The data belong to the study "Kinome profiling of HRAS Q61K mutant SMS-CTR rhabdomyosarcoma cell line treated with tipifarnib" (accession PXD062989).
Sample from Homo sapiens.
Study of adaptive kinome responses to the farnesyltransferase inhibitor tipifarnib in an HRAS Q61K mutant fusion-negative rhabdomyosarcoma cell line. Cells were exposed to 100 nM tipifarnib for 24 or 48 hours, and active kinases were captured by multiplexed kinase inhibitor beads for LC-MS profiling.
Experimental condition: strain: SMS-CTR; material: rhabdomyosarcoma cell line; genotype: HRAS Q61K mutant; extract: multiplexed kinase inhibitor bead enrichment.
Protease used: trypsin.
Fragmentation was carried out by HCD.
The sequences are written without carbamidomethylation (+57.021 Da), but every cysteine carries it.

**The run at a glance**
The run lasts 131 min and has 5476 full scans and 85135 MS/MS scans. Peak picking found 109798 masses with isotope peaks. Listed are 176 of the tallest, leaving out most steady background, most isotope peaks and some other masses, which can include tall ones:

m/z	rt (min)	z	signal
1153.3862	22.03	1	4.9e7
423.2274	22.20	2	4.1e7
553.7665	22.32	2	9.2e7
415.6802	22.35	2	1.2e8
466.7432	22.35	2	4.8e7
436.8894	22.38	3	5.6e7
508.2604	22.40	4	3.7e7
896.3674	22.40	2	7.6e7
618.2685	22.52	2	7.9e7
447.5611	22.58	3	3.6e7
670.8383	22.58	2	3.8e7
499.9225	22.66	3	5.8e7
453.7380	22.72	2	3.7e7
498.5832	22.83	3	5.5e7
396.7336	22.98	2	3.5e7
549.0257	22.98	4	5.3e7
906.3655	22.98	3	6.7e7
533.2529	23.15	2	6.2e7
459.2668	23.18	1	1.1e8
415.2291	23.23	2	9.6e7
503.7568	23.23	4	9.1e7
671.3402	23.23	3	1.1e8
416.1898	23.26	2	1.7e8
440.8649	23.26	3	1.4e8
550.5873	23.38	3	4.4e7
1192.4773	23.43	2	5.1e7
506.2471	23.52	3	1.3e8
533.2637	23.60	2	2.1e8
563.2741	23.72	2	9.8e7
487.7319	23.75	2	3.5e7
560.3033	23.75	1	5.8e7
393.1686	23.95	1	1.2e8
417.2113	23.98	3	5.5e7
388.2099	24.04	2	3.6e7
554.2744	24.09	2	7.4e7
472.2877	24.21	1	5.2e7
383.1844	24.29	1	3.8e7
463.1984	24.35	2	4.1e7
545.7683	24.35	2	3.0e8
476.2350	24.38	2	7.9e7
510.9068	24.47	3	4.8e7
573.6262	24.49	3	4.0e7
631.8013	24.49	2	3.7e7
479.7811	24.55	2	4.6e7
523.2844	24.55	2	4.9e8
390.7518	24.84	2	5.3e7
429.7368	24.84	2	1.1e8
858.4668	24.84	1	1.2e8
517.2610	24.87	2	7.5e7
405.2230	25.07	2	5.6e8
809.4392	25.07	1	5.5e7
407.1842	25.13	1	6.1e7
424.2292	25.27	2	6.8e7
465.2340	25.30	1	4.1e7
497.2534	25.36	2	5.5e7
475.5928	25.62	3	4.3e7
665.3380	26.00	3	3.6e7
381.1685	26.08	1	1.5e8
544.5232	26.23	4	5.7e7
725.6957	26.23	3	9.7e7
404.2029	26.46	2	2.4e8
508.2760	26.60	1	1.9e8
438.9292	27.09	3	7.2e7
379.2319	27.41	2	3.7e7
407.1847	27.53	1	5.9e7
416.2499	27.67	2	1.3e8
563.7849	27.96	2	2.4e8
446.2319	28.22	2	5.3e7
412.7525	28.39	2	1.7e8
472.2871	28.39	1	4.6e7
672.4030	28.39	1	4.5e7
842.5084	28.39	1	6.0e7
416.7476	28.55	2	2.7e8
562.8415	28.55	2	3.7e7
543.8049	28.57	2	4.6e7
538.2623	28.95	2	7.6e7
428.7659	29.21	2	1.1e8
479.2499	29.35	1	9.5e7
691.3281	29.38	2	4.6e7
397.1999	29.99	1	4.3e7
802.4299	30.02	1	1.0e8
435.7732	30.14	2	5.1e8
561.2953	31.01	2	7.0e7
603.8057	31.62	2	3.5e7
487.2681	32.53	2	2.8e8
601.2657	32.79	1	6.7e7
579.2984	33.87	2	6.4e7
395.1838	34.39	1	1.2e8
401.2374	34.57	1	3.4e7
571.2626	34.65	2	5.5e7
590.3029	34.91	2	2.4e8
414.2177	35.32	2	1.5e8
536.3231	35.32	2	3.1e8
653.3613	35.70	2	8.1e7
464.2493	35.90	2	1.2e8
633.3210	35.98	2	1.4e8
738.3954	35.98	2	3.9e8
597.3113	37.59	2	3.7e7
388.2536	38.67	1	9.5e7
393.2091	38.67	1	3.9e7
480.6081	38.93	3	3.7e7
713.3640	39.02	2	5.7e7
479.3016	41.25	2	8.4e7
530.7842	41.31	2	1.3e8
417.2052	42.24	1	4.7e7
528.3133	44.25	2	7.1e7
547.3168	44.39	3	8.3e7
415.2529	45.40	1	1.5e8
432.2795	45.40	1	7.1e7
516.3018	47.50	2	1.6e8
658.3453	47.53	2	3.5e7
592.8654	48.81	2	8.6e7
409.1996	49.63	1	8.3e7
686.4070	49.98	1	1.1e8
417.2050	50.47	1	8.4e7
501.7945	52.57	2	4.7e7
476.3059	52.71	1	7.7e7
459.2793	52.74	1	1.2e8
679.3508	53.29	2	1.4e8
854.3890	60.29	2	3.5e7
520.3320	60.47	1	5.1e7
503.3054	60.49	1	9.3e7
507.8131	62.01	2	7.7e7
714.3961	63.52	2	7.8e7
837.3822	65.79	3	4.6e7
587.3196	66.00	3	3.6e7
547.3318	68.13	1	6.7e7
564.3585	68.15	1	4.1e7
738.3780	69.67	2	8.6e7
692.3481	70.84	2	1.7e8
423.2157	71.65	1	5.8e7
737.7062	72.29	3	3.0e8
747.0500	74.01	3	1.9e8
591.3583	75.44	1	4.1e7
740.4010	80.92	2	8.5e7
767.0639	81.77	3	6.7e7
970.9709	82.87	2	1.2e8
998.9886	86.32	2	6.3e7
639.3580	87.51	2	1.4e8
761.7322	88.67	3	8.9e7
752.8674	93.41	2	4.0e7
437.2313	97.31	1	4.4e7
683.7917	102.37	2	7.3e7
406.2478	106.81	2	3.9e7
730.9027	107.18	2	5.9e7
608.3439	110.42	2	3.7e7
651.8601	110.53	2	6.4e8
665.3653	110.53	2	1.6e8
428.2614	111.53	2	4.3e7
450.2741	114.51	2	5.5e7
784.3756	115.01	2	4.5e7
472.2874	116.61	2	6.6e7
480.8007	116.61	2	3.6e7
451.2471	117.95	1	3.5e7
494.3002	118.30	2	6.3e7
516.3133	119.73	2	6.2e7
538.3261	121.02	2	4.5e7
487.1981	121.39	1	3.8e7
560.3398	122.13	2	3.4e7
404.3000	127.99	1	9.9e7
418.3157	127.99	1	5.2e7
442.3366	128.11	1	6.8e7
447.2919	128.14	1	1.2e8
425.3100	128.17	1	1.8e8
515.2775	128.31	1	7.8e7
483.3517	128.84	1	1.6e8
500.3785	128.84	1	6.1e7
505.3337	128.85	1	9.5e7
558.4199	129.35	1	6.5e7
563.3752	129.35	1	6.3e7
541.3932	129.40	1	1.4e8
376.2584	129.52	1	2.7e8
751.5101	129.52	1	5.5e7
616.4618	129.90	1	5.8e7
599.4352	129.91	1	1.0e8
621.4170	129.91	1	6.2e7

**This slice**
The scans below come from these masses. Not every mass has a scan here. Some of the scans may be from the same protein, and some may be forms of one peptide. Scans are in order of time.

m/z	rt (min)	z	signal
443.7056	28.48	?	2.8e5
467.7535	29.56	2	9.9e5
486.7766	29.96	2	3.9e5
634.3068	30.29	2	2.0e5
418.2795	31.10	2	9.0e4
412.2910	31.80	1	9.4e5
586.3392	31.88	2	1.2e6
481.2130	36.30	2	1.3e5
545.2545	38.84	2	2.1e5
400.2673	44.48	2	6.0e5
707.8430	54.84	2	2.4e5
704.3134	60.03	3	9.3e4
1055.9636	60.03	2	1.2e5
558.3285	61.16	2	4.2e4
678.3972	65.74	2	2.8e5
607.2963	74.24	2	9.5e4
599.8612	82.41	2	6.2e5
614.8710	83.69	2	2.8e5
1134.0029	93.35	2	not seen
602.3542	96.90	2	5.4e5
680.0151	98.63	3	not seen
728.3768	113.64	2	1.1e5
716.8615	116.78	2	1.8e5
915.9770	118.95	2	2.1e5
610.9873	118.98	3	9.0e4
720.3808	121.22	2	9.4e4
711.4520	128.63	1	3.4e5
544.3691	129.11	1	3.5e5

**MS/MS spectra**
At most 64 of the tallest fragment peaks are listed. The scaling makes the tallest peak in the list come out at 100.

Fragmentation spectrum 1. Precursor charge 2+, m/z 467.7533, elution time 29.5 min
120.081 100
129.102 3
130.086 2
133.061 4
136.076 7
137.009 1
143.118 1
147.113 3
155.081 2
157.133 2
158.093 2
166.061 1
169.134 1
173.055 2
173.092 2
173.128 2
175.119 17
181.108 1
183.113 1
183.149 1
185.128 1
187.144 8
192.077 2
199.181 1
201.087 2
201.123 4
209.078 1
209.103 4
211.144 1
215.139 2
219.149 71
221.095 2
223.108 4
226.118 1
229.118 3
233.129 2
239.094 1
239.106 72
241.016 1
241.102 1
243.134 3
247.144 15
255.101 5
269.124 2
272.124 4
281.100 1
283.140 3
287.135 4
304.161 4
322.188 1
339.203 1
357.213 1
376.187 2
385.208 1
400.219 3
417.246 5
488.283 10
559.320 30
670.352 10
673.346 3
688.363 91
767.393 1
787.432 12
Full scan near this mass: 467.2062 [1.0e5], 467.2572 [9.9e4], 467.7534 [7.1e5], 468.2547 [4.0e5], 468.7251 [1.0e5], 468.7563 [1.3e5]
ID: FVEAALER
Chance of being right: 99%
Peak labels:
120.081 → immonium F
157.133 → int. AL-28
158.093 → y1-17
173.092 → int. EA-28
175.119 → y1
185.128 → int. AL
201.087 → int. EA
201.123 → int. VE-28
215.139 → int. LE-28
219.149 → a2
229.118 → int. VE
243.134 → int. LE
247.144 → b2
272.124 → int. EAA
287.135 → y2-17
304.161 → y2
376.187 → b3
385.208 → int. EAAL
400.219 → y3-17
417.246 → y3
488.283 → y4
559.320 → y5
670.352 → y6-18
688.363 → y6
787.432 → y7

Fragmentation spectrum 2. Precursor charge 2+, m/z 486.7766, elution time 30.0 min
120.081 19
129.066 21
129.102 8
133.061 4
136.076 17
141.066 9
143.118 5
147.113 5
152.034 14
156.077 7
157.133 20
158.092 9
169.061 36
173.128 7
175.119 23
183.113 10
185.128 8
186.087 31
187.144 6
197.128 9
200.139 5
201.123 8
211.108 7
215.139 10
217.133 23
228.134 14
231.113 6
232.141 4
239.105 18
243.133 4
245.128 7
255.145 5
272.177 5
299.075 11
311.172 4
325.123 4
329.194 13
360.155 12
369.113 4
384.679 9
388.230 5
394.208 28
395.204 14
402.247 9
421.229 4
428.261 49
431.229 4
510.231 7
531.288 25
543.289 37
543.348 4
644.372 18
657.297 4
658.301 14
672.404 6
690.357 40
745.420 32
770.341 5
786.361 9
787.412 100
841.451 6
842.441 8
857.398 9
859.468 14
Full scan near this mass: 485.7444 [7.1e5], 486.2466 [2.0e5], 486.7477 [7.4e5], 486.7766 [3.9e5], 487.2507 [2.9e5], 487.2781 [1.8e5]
ID: LNTLENLR
Chance of being right: 99%
Peak labels:
158.092 → y1-17
175.119 → y1
200.139 → a2
211.108 → b2-17
228.134 → b2
311.172 → b3-18
402.247 → y3
421.229 → y7-18(2+)
531.288 → y4
644.372 → y5
745.420 → y6
841.451 → y7-18
842.441 → y7-17
859.468 → y7

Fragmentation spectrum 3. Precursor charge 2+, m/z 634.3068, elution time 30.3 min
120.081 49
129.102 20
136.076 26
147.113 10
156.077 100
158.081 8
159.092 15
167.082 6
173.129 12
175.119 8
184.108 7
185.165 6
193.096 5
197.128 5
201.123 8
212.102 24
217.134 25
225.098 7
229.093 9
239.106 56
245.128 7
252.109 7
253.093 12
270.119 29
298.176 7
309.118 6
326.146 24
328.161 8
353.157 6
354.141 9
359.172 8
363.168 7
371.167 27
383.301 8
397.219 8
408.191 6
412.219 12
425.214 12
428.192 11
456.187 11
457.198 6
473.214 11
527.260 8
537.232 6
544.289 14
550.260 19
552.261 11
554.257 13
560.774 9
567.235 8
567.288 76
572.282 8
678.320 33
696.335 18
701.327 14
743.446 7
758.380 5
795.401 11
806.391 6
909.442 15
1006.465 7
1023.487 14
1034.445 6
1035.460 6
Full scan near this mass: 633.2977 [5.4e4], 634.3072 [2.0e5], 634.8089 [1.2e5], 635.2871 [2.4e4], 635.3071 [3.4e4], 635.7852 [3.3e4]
ID: FPNNVEPVTNH
Chance of being right: 99%
Peak labels:
120.081 → immonium F
156.077 → y1
173.129 → int. VT-28
184.108 → int. PN-28
197.128 → int. PV
201.123 → int. VT
212.102 → int. PN
217.134 → a2
229.093 → int. NN
245.128 → b2
252.109 → y2-18
253.093 → y2-17
270.119 → y2
298.176 → int. PVT
326.146 → int. PNN
328.161 → int. NNV
353.157 → y3-18
354.141 → y3-17
359.172 → b3
371.167 → y3
412.219 → int. PVTN
425.214 → int. PNNV
456.187 → b4-17
473.214 → b4
544.289 → a5
550.260 → y5-17
552.261 → y10-17(2+)
554.257 → int. PNNVE
560.774 → y10(2+)
567.288 → y5
572.282 → b5
678.320 → y6-18
696.335 → y6
701.327 → b6
795.401 → y7
909.442 → y8
1006.465 → y9-17
1023.487 → y9

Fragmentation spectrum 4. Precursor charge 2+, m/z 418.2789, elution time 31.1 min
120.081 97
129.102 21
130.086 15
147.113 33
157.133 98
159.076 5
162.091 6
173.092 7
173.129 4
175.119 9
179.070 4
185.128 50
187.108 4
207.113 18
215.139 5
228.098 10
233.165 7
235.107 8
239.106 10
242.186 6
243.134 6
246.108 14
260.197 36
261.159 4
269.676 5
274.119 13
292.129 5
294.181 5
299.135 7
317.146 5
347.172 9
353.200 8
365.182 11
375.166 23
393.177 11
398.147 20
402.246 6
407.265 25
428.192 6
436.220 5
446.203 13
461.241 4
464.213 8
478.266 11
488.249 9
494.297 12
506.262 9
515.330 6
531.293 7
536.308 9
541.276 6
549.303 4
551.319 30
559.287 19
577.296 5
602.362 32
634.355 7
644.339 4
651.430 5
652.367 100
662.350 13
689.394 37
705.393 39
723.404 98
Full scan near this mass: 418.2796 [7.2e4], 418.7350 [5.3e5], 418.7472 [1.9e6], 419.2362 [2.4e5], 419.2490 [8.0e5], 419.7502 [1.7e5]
ID: no confident match

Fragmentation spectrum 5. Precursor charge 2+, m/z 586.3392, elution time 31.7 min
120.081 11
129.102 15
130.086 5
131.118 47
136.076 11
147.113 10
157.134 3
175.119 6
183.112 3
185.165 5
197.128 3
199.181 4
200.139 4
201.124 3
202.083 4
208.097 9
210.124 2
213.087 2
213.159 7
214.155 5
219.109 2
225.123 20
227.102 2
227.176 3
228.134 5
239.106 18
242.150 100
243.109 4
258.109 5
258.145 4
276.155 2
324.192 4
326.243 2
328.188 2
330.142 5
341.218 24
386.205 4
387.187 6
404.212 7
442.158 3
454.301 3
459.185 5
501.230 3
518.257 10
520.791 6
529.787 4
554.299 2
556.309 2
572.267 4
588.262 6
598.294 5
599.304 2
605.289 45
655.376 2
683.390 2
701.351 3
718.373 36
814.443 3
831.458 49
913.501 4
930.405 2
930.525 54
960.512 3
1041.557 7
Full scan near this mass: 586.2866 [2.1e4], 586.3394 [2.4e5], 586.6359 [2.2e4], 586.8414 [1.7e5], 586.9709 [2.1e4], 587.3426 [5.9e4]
ID: LQVLISNQEK
Chance of being right: 99%
Peak labels:
129.102 → y1-18
130.086 → y1-17
147.113 → y1
183.112 → int. IS-18
185.165 → int. VL-28
199.181 → int. LI-28
200.139 → int. QV-28
201.124 → int. IS
202.083 → int. SN
213.159 → int. VL
214.155 → a2
225.123 → b2-17
227.176 → int. LI
228.134 → int. QV
242.150 → b2
243.109 → int. NQ
258.109 → int. QE
258.145 → y2-18
276.155 → y2
324.192 → b3-17
326.243 → int. VLI
330.142 → int. SNQ
341.218 → b3
386.205 → y3-18
387.187 → y3-17
404.212 → y3
454.301 → b4
459.185 → int. SNQE
501.230 → y4-17
518.257 → y4
520.791 → y9-18(2+)
588.262 → y5-17
605.289 → y5
701.351 → y6-17
718.373 → y6
831.458 → y7
913.501 → y8-17
930.525 → y8
1041.557 → y9-17

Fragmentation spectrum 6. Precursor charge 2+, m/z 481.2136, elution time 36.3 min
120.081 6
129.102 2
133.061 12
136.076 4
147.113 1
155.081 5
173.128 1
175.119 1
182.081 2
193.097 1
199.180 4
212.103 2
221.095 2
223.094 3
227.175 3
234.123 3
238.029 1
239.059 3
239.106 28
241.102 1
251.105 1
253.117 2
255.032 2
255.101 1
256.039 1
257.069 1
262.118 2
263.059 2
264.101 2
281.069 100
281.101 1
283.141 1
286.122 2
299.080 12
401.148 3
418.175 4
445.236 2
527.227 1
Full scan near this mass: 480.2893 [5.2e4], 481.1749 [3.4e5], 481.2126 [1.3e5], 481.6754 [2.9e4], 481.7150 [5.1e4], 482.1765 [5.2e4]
ID: NFGGPAPGMN
Chance of being right: 80%
Could also be: other 20%
Peak labels:
120.081 → immonium F
133.061 → y1
234.123 → a2
262.118 → b2
264.101 → y2
401.148 → y4-17
418.175 → y4
527.227 → b6-17

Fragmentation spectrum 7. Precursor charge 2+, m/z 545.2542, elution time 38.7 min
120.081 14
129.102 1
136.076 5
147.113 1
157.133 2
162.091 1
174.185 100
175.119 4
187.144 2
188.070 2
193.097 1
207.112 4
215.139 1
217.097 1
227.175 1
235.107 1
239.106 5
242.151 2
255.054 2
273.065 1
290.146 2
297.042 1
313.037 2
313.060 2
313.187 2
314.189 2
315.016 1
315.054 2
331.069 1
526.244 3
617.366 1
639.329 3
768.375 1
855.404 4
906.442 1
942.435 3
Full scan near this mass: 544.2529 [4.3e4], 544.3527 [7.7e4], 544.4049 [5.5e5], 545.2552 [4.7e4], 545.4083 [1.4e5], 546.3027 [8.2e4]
ID: FSSELGYMR
Chance of being right: 98%
Peak labels:
120.081 → immonium F
136.076 → immonium Y
175.119 → y1
207.112 → a2
217.097 → b2-18
235.107 → b2
526.244 → y4
639.329 → y5
768.375 → y6
855.404 → y7
942.435 → y8

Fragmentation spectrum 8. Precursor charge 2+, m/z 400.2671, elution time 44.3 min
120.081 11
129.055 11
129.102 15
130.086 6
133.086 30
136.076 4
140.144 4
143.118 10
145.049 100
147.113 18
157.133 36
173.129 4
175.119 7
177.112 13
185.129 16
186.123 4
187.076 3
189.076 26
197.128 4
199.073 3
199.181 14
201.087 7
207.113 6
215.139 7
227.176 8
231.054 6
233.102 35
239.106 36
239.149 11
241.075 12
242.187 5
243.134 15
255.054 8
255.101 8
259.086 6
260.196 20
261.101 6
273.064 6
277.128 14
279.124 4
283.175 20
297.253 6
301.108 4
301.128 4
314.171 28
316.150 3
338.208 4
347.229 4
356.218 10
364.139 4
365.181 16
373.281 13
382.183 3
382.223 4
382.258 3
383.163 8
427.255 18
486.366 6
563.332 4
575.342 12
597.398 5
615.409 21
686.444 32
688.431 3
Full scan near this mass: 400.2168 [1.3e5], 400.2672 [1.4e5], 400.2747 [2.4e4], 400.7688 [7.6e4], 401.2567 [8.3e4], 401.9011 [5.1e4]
ID: LAEILLK
Chance of being right: 99%
Peak labels:
129.102 → y1-18
130.086 → y1-17
147.113 → y1
157.133 → a2
185.129 → b2
242.187 → y2-18
260.196 → y2
314.171 → b3
338.208 → int. EIL-18
356.218 → int. EIL
373.281 → y3
427.255 → b4
486.366 → y4
597.398 → y5-18
615.409 → y5
686.444 → y6

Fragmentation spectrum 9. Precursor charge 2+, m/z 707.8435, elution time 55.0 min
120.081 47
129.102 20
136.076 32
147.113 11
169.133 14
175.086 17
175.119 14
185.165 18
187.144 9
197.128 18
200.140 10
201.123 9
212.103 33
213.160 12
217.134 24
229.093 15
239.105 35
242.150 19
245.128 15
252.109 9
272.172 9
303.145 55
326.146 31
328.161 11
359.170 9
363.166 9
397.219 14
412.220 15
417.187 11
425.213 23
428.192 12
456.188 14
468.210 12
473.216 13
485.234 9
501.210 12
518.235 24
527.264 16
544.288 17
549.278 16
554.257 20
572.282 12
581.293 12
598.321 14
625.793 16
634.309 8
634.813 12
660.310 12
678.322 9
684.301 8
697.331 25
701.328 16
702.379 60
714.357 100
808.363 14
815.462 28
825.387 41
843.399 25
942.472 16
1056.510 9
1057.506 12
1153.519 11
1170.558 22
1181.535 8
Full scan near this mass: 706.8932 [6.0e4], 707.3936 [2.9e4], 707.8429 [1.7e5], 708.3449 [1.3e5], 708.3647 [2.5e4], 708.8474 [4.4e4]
Relative to scan 3, the neutral mass is about 147.07 Da heavier. Shared peaks include that scan's b2, b3, b4, b5 and b6. Moved by the same mass: that scan's y1 to 303.145 (y2 here), y2 to 417.187 (y3 here), y3 to 518.235 (y4 here), y5 to 714.357 (y6 here), y6 to 843.399 (y7 here).
ID: FPNNVEPVTNHF
Chance of being right: 99%
Peak labels:
120.081 → immonium F
169.133 → int. PV-28
197.128 → int. PV
201.123 → int. VT
212.103 → int. PN
217.134 → a2
229.093 → int. NN
245.128 → b2
252.109 → int. NH
303.145 → y2
326.146 → int. PNN
328.161 → int. NNV
359.170 → b3
412.220 → int. PVTN
417.187 → y3
425.213 → int. PNNV
456.188 → b4-17
473.216 → b4
501.210 → y4-17
518.235 → y4
544.288 → a5
549.278 → int. PVTNH
554.257 → int. PNNVE
572.282 → b5
625.793 → y11-17(2+)
634.309 → y11(2+)
634.813 → y11(2+) 13C
684.301 → b6-17
697.331 → y6-17
701.328 → b6
714.357 → y6
825.387 → y7-18
843.399 → y7
942.472 → y8
1056.510 → y9
1153.519 → y10-17
1170.558 → y10

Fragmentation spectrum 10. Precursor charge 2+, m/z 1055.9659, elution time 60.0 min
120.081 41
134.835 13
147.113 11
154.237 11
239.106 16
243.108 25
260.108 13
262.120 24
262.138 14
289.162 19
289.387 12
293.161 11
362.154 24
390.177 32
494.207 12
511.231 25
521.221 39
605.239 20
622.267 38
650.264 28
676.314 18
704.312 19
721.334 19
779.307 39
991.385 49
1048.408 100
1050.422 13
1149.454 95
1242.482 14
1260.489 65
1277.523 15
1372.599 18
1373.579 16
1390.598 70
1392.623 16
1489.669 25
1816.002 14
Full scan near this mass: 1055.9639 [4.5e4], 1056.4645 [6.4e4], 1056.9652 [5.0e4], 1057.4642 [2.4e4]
ID: MTFNQVIQTGPDEEGSDDK
Chance of being right: 99%
Peak labels:
120.081 → immonium F
147.113 → y1
243.108 → int. NQ
262.120 → int. FN
262.138 → y2
362.154 → b3-18
390.177 → int. FNQ
494.207 → b4
521.221 → y5
605.239 → b5-17
622.267 → b5
650.264 → y6
704.312 → b6-17
721.334 → b6
779.307 → y7
991.385 → y9
1048.408 → y10
1149.454 → y11
1260.489 → y12-17
1277.523 → y12
1372.599 → y13-18
1373.579 → y13-17
1390.598 → y13
1489.669 → y14

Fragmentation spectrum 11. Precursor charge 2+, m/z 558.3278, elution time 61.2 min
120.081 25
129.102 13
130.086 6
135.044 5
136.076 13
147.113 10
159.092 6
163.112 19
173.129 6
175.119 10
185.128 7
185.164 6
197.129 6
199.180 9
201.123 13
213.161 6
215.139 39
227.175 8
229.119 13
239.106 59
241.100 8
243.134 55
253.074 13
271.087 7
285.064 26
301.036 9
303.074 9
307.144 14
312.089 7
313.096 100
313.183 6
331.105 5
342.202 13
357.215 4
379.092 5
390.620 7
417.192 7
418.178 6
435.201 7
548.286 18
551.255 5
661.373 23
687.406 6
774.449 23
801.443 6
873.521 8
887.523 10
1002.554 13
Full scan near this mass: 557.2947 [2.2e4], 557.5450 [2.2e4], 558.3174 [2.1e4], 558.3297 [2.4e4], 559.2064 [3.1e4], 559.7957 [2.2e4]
ID: LEVIILQCK
Chance of being right: 99%
Peak labels:
129.102 → y1-18
130.086 → y1-17
147.113 → y1
215.139 → a2
243.134 → b2
307.144 → y2
342.202 → b3
417.192 → y3-18
418.178 → y3-17
435.201 → y3
548.286 → y4
661.373 → y5
774.449 → y6
873.521 → y7
1002.554 → y8

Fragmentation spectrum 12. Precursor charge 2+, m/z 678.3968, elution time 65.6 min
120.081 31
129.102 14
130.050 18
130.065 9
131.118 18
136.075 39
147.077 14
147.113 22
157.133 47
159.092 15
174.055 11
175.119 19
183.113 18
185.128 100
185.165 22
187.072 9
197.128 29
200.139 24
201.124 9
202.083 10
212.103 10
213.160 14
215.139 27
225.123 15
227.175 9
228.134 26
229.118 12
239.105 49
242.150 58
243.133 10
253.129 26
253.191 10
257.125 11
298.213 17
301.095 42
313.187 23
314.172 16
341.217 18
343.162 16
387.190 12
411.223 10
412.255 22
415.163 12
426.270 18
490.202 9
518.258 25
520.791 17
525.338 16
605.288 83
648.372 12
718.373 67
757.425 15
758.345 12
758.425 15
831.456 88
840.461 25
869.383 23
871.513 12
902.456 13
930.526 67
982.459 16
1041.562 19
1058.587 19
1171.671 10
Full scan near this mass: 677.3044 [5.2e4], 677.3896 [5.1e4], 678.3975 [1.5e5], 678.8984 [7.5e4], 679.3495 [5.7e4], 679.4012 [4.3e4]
Relative to scan 5, the neutral mass is about 184.12 Da heavier. Recurring here: scan 5's y1, y4, y5, y6, y7 and y8. Shifted by that mass: that scan's b2 to 426.270 (b4 here), b3 to 525.338 (b5 here).
ID: IALQVLISNQEK
Chance of being right: 99%
Peak labels:
129.102 → y1-18
147.113 → y1
157.133 → a2
183.113 → int. IS-18
185.128 → b2
185.165 → int. VL-28
200.139 → int. QV-28
201.124 → int. IS
202.083 → int. SN
213.160 → int. VL
227.175 → int. LI
228.134 → int. QV
242.150 → int. LQ
298.213 → b3
313.187 → int. ALQ
341.217 → int. LQV
387.190 → y3-17
412.255 → int. ALQV
426.270 → b4
518.258 → y4
520.791 → y9-18(2+)
525.338 → b5
605.288 → y5
718.373 → y6
831.456 → y7
930.526 → y8
1041.562 → y9-17
1058.587 → y9
1171.671 → y10

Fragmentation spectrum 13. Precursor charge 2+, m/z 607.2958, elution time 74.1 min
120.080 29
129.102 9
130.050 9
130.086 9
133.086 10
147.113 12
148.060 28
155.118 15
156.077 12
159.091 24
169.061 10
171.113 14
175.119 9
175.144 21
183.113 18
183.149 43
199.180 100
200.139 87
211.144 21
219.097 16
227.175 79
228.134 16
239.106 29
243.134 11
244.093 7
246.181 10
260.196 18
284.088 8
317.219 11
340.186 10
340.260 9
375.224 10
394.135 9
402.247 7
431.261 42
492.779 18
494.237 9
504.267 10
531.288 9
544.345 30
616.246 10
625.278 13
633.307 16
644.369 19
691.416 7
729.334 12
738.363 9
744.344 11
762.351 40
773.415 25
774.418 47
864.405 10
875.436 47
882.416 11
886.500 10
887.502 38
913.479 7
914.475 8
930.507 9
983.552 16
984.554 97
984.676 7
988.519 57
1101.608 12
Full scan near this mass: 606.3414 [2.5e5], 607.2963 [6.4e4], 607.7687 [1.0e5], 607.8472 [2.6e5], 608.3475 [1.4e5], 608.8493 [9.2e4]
ID: DGALHMIGSLAE
Chance of being right: 90%
Peak labels:
130.050 → y1-18
148.060 → y1
219.097 → y2
244.093 → b3
494.237 → b5
625.278 → b6
738.363 → b7
864.405 → b9-18
882.416 → b9

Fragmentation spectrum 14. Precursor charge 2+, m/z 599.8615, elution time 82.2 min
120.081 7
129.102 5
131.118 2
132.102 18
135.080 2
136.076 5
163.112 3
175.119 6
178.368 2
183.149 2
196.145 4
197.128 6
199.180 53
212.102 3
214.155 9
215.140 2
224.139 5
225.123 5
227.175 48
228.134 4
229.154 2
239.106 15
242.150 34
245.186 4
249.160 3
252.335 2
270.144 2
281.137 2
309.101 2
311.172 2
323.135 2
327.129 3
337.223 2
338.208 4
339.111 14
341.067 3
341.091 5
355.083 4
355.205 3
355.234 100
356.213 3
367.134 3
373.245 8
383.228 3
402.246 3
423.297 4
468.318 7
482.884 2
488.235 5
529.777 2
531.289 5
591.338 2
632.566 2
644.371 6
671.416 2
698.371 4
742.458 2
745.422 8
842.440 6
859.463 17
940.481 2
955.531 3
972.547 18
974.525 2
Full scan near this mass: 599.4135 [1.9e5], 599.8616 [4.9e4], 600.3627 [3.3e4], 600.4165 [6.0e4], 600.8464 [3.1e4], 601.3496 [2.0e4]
Relative to scan 2, the neutral mass is about 226.17 Da heavier. Recurring here: that scan's y1, y3, y4, y5, y6 and y7.
ID: LLLNTLENLR
Chance of being right: 99%
Peak labels:
175.119 → y1
199.180 → a2
227.175 → b2
402.246 → y3
531.289 → y4
644.371 → y5
745.422 → y6
842.440 → y7-17
859.463 → y7
972.547 → y8

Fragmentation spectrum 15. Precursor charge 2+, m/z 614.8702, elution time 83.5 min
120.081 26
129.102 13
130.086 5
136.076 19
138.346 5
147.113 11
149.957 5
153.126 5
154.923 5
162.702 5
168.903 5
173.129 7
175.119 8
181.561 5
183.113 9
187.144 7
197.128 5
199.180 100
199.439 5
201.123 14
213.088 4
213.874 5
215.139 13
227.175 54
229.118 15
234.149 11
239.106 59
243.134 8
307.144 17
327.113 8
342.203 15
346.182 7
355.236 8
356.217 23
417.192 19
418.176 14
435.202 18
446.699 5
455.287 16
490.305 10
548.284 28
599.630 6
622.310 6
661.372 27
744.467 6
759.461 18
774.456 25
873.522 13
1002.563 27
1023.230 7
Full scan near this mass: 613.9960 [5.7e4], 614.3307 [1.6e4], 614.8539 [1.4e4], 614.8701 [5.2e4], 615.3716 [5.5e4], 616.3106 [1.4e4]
Relative to scan 11, the neutral mass is about 113.08 Da heavier. Shared peaks include scan 11's y1, y2, y3, y4, y5, y6, y7 and y8. Shifted by that mass: scan 11's b2 to 356.217 (b3 here), b3 to 455.287 (b4 here).
ID: LLEVIILQCK
Chance of being right: 99%
Peak labels:
129.102 → y1-18
130.086 → y1-17
147.113 → y1
199.180 → a2
201.123 → int. EV-28
215.139 → int. LE-28
227.175 → b2
229.118 → int. EV
243.134 → int. LE
307.144 → y2
342.203 → int. LEV
355.236 → int. ILQ
356.217 → b3
417.192 → y3-18
418.176 → y3-17
435.202 → y3
455.287 → b4
548.284 → y4
661.372 → y5
774.456 → y6
873.522 → y7
1002.563 → y8

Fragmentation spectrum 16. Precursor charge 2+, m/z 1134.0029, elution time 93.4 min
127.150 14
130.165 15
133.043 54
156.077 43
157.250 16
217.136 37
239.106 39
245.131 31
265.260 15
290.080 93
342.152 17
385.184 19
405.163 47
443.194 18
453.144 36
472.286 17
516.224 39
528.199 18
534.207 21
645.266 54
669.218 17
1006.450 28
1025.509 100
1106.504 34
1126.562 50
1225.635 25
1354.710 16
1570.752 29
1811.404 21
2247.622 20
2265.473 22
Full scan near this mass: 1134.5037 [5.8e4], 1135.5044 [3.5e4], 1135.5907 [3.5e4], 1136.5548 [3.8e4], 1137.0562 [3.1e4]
ID: MICEYSEEVTPIAVEMTQH
Chance of being right: 99%
Peak labels:
133.043 → immonium C(cam)
156.077 → y1
217.136 → a2
245.131 → b2
290.080 → int. CE
385.184 → y3
405.163 → b3
453.144 → int. CEY
516.224 → y4
534.207 → b4
645.266 → y5
1025.509 → y9
1126.562 → y10
1225.635 → y11
1570.752 → y14

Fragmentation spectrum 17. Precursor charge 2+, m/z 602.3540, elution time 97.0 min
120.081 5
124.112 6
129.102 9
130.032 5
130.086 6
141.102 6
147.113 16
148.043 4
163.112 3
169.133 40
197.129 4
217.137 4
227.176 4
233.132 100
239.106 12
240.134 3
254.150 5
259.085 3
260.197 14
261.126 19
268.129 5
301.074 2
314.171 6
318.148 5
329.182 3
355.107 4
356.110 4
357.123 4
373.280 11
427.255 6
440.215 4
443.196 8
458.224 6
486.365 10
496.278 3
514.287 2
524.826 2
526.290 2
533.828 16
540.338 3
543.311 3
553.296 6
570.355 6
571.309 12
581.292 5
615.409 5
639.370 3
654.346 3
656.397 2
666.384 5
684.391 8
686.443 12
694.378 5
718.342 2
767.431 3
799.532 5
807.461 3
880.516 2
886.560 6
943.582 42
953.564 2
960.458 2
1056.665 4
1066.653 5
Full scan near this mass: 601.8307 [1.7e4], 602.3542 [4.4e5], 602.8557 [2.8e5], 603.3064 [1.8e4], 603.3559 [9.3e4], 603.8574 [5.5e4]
Relative to scan 8, this peptide measures about 404.17 Da heavier. The peaks in common include that scan's y1, y2, y3, y4, y5 and y6. Moved by the same mass: scan 8's b3 to 718.342 (b7 here).
ID: M(ox)IGSLAEILLK
Chance of being right: 99%
Peak labels:
129.102 → y1-18
130.086 → y1-17
147.113 → y1
197.129 → b2-64
227.176 → int. IL
233.132 → a2
254.150 → b3-64
260.197 → y2
261.126 → b2
314.171 → int. LAE
318.148 → b3
329.182 → int. GSLA
373.280 → y3
427.255 → int. LAEI
486.365 → y4
570.355 → prec-64(2+)
615.409 → y5
654.346 → b7-64
686.443 → y6
718.342 → b7
767.431 → b8-64
799.532 → y7
880.516 → b9-64
886.560 → y8
943.582 → y9
1056.665 → y10

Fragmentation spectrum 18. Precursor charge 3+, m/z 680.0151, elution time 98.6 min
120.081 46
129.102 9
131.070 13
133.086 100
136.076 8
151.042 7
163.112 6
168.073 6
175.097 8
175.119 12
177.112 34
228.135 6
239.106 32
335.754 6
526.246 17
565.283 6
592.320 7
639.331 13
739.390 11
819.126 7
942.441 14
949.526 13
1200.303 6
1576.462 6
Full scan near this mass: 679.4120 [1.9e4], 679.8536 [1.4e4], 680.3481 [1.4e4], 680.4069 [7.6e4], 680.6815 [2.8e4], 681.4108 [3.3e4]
Compared with scan 7, this peptide measures about 948.53 Da heavier. Recurring here: scan 7's y1, y4, y5 and y8.
ID: LQNHVFPLFSSELGYMR
Chance of being right: 90%
Peak labels:
120.081 → immonium F
136.076 → immonium Y
175.119 → y1
526.246 → y4
592.320 → b5
639.331 → y5
739.390 → b6
942.441 → y8
949.526 → b8

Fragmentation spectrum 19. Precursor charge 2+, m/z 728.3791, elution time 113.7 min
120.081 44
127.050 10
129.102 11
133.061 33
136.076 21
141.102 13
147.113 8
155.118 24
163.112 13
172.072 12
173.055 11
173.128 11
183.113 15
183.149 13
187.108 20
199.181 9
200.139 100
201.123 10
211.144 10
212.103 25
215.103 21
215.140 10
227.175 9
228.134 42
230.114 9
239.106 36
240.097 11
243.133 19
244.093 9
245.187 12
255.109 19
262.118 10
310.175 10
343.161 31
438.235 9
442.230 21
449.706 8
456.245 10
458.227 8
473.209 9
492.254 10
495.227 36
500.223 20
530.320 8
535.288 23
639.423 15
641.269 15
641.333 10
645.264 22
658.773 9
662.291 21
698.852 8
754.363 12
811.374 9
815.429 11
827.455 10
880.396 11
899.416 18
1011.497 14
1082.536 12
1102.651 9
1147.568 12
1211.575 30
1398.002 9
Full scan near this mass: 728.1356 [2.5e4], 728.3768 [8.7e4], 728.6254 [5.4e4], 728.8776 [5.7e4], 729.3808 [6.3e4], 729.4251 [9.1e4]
ID: DGALHM(ox)IGSLAEIL
Chance of being right: 90%
Peak labels:
173.055 → b2
227.175 → y2-18
244.093 → b3
245.187 → y2
449.706 → b9(2+)
641.269 → b6
754.363 → b7
811.374 → b8
880.396 → b9-18
1011.497 → b10
1082.536 → b11
1211.575 → b12

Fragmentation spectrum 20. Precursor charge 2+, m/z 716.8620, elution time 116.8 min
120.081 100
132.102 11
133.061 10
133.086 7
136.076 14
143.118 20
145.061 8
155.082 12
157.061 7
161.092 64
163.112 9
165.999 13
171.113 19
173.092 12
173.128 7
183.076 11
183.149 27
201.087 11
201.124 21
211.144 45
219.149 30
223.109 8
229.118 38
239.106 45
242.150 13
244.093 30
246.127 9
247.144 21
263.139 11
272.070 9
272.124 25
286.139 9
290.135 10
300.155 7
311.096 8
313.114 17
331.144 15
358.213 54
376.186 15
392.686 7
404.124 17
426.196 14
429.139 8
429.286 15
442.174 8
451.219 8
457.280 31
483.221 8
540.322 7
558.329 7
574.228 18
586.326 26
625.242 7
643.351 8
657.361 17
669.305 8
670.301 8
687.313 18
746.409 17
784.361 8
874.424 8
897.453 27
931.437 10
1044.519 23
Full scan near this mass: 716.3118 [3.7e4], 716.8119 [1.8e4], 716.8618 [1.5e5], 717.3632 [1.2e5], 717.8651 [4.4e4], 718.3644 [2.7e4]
ID: GIDQCIPLFVEAA
Chance of being right: 99%
Peak labels:
120.081 → immonium F
143.118 → a2
161.092 → y2
171.113 → b2
272.124 → y3-18
286.139 → b3
290.135 → y3
300.155 → int. VEA
358.213 → int. PLF
376.186 → int. FVE
404.124 → int. DQC
457.280 → int. PLFV
574.228 → b5
586.326 → int. PLFVE
657.361 → int. PLFVEA
669.305 → b6-18
687.313 → b6
746.409 → y7
784.361 → b7
897.453 → b8
1044.519 → b9

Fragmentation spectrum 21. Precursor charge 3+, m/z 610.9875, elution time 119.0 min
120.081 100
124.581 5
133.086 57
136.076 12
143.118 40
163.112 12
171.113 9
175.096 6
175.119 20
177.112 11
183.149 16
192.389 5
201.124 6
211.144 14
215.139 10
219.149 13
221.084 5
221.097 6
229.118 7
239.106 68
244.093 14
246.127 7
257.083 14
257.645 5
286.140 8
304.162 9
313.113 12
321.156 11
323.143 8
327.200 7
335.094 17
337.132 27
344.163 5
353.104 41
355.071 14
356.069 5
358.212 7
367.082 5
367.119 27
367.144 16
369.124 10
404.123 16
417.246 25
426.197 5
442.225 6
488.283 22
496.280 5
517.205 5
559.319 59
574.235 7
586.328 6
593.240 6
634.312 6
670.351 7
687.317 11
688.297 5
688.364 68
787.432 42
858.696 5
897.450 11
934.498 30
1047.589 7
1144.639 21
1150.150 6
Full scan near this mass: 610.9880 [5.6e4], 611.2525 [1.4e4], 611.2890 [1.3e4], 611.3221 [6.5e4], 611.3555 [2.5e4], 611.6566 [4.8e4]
Against scan 20, the neutral mass is about 398.23 Da heavier. Recurring here: that scan's b2, b3, b5, b6 and b8. Shifted by that mass: scan 20's y2 to 559.319 (y5 here), y3 to 688.364 (y6 here), y7 to 1144.639 (y10 here).
ID: GIDQCIPLFVEAALER
Chance of being right: 99%
Peak labels:
120.081 → immonium F
143.118 → a2
171.113 → b2
175.119 → y1
183.149 → int. IP-28
201.124 → int. ID-28
211.144 → int. IP
229.118 → int. ID
244.093 → int. DQ
286.140 → b3
304.162 → y2
358.212 → int. PLF
404.123 → int. DQC
417.246 → y3
488.283 → y4
517.205 → int. IDQC
559.319 → y5
574.235 → b5
586.328 → int. PLFVE
670.351 → y6-18
687.317 → b6
688.364 → y6
787.432 → y7
897.450 → b8
934.498 → y8
1047.589 → y9
1144.639 → y10

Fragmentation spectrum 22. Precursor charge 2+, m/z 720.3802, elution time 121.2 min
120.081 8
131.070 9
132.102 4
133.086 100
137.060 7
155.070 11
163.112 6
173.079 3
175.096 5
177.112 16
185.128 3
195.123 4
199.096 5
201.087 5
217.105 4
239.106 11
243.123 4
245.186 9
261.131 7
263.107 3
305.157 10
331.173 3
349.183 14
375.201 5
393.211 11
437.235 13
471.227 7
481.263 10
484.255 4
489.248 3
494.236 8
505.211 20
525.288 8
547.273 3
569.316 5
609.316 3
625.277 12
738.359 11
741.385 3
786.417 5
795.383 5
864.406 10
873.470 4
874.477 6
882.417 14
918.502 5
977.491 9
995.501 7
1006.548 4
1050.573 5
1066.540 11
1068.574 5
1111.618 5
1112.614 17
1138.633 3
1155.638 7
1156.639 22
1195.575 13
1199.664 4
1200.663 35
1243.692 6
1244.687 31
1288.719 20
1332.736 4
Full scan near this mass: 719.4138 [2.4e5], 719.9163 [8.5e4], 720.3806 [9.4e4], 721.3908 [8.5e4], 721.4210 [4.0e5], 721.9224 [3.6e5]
Against scan 19, this peptide measures about 16.00 Da lighter. Recurring here: scan 19's y2. Moved by the same mass: that scan's b6 to 625.277, b7 to 738.359, b8 to 795.383, b10 to 995.501, b11 to 1066.540.
ID: DGALHMIGSLAEIL
Chance of being right: 99%
Peak labels:
132.102 → y1
245.186 → y2
489.248 → b10-18(2+)
494.236 → b5
625.277 → b6
738.359 → b7
795.383 → b8
864.406 → b9-18
882.417 → b9
977.491 → b10-18
995.501 → b10
1066.540 → b11
1195.575 → b12

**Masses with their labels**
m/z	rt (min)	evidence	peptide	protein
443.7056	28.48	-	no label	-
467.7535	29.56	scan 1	FVEAALER	IPO7
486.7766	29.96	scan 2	LNTLENLR	IPO7
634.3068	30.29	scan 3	FPNNVEPVTNH	IPO7
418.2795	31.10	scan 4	no label	-
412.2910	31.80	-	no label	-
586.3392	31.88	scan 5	LQVLISNQEK	IPO7
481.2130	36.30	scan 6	NFGGPAPGMN (uncertain)	IPO7, if the peptide is right
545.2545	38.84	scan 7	FSSELGYMR	IPO7
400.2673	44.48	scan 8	LAEILLK	IPO7 (or a close relative)
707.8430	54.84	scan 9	FPNNVEPVTNHF	IPO7
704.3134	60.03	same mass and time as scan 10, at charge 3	MTFNQVIQTGPDEEGSDDK	IPO7
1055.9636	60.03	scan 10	MTFNQVIQTGPDEEGSDDK	IPO7
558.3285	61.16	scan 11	LEVIILQCK	IPO7 (or a close relative)
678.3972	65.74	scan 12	IALQVLISNQEK	IPO7
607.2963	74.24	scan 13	DGALHMIGSLAE	IPO7
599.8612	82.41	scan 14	LLLNTLENLR	IPO7
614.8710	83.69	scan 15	LLEVIILQCK	IPO7 (or a close relative)
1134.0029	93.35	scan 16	MICEYSEEVTPIAVEMTQH	IPO7
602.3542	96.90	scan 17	M(ox)IGSLAEILLK	IPO7
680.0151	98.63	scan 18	LQNHVFPLFSSELGYMR	IPO7
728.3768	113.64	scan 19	DGALHM(ox)IGSLAEIL	IPO7
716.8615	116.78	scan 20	GIDQCIPLFVEAA	IPO7
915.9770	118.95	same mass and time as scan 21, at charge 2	GIDQCIPLFVEAALER	IPO7
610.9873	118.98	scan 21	GIDQCIPLFVEAALER	IPO7
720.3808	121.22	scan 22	DGALHMIGSLAEIL	IPO7
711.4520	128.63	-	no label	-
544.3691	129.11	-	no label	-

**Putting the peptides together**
- Scans 1, 2, 3, 5, 7, 8, 9, 10, 11, 12, 13, 14, 15, 16, 17, 18, 19, 20, 21 and 22: 19 peptides of Importin-7 (IPO7, O95373). These scans cover residues 430-445, 457-473, 519-530, 565-583, 586-604, 741-750, 753-768 and 796-817 of its 1038 residues. 3 of the peptides could also come from a close relative. Scan 6 may belong here too.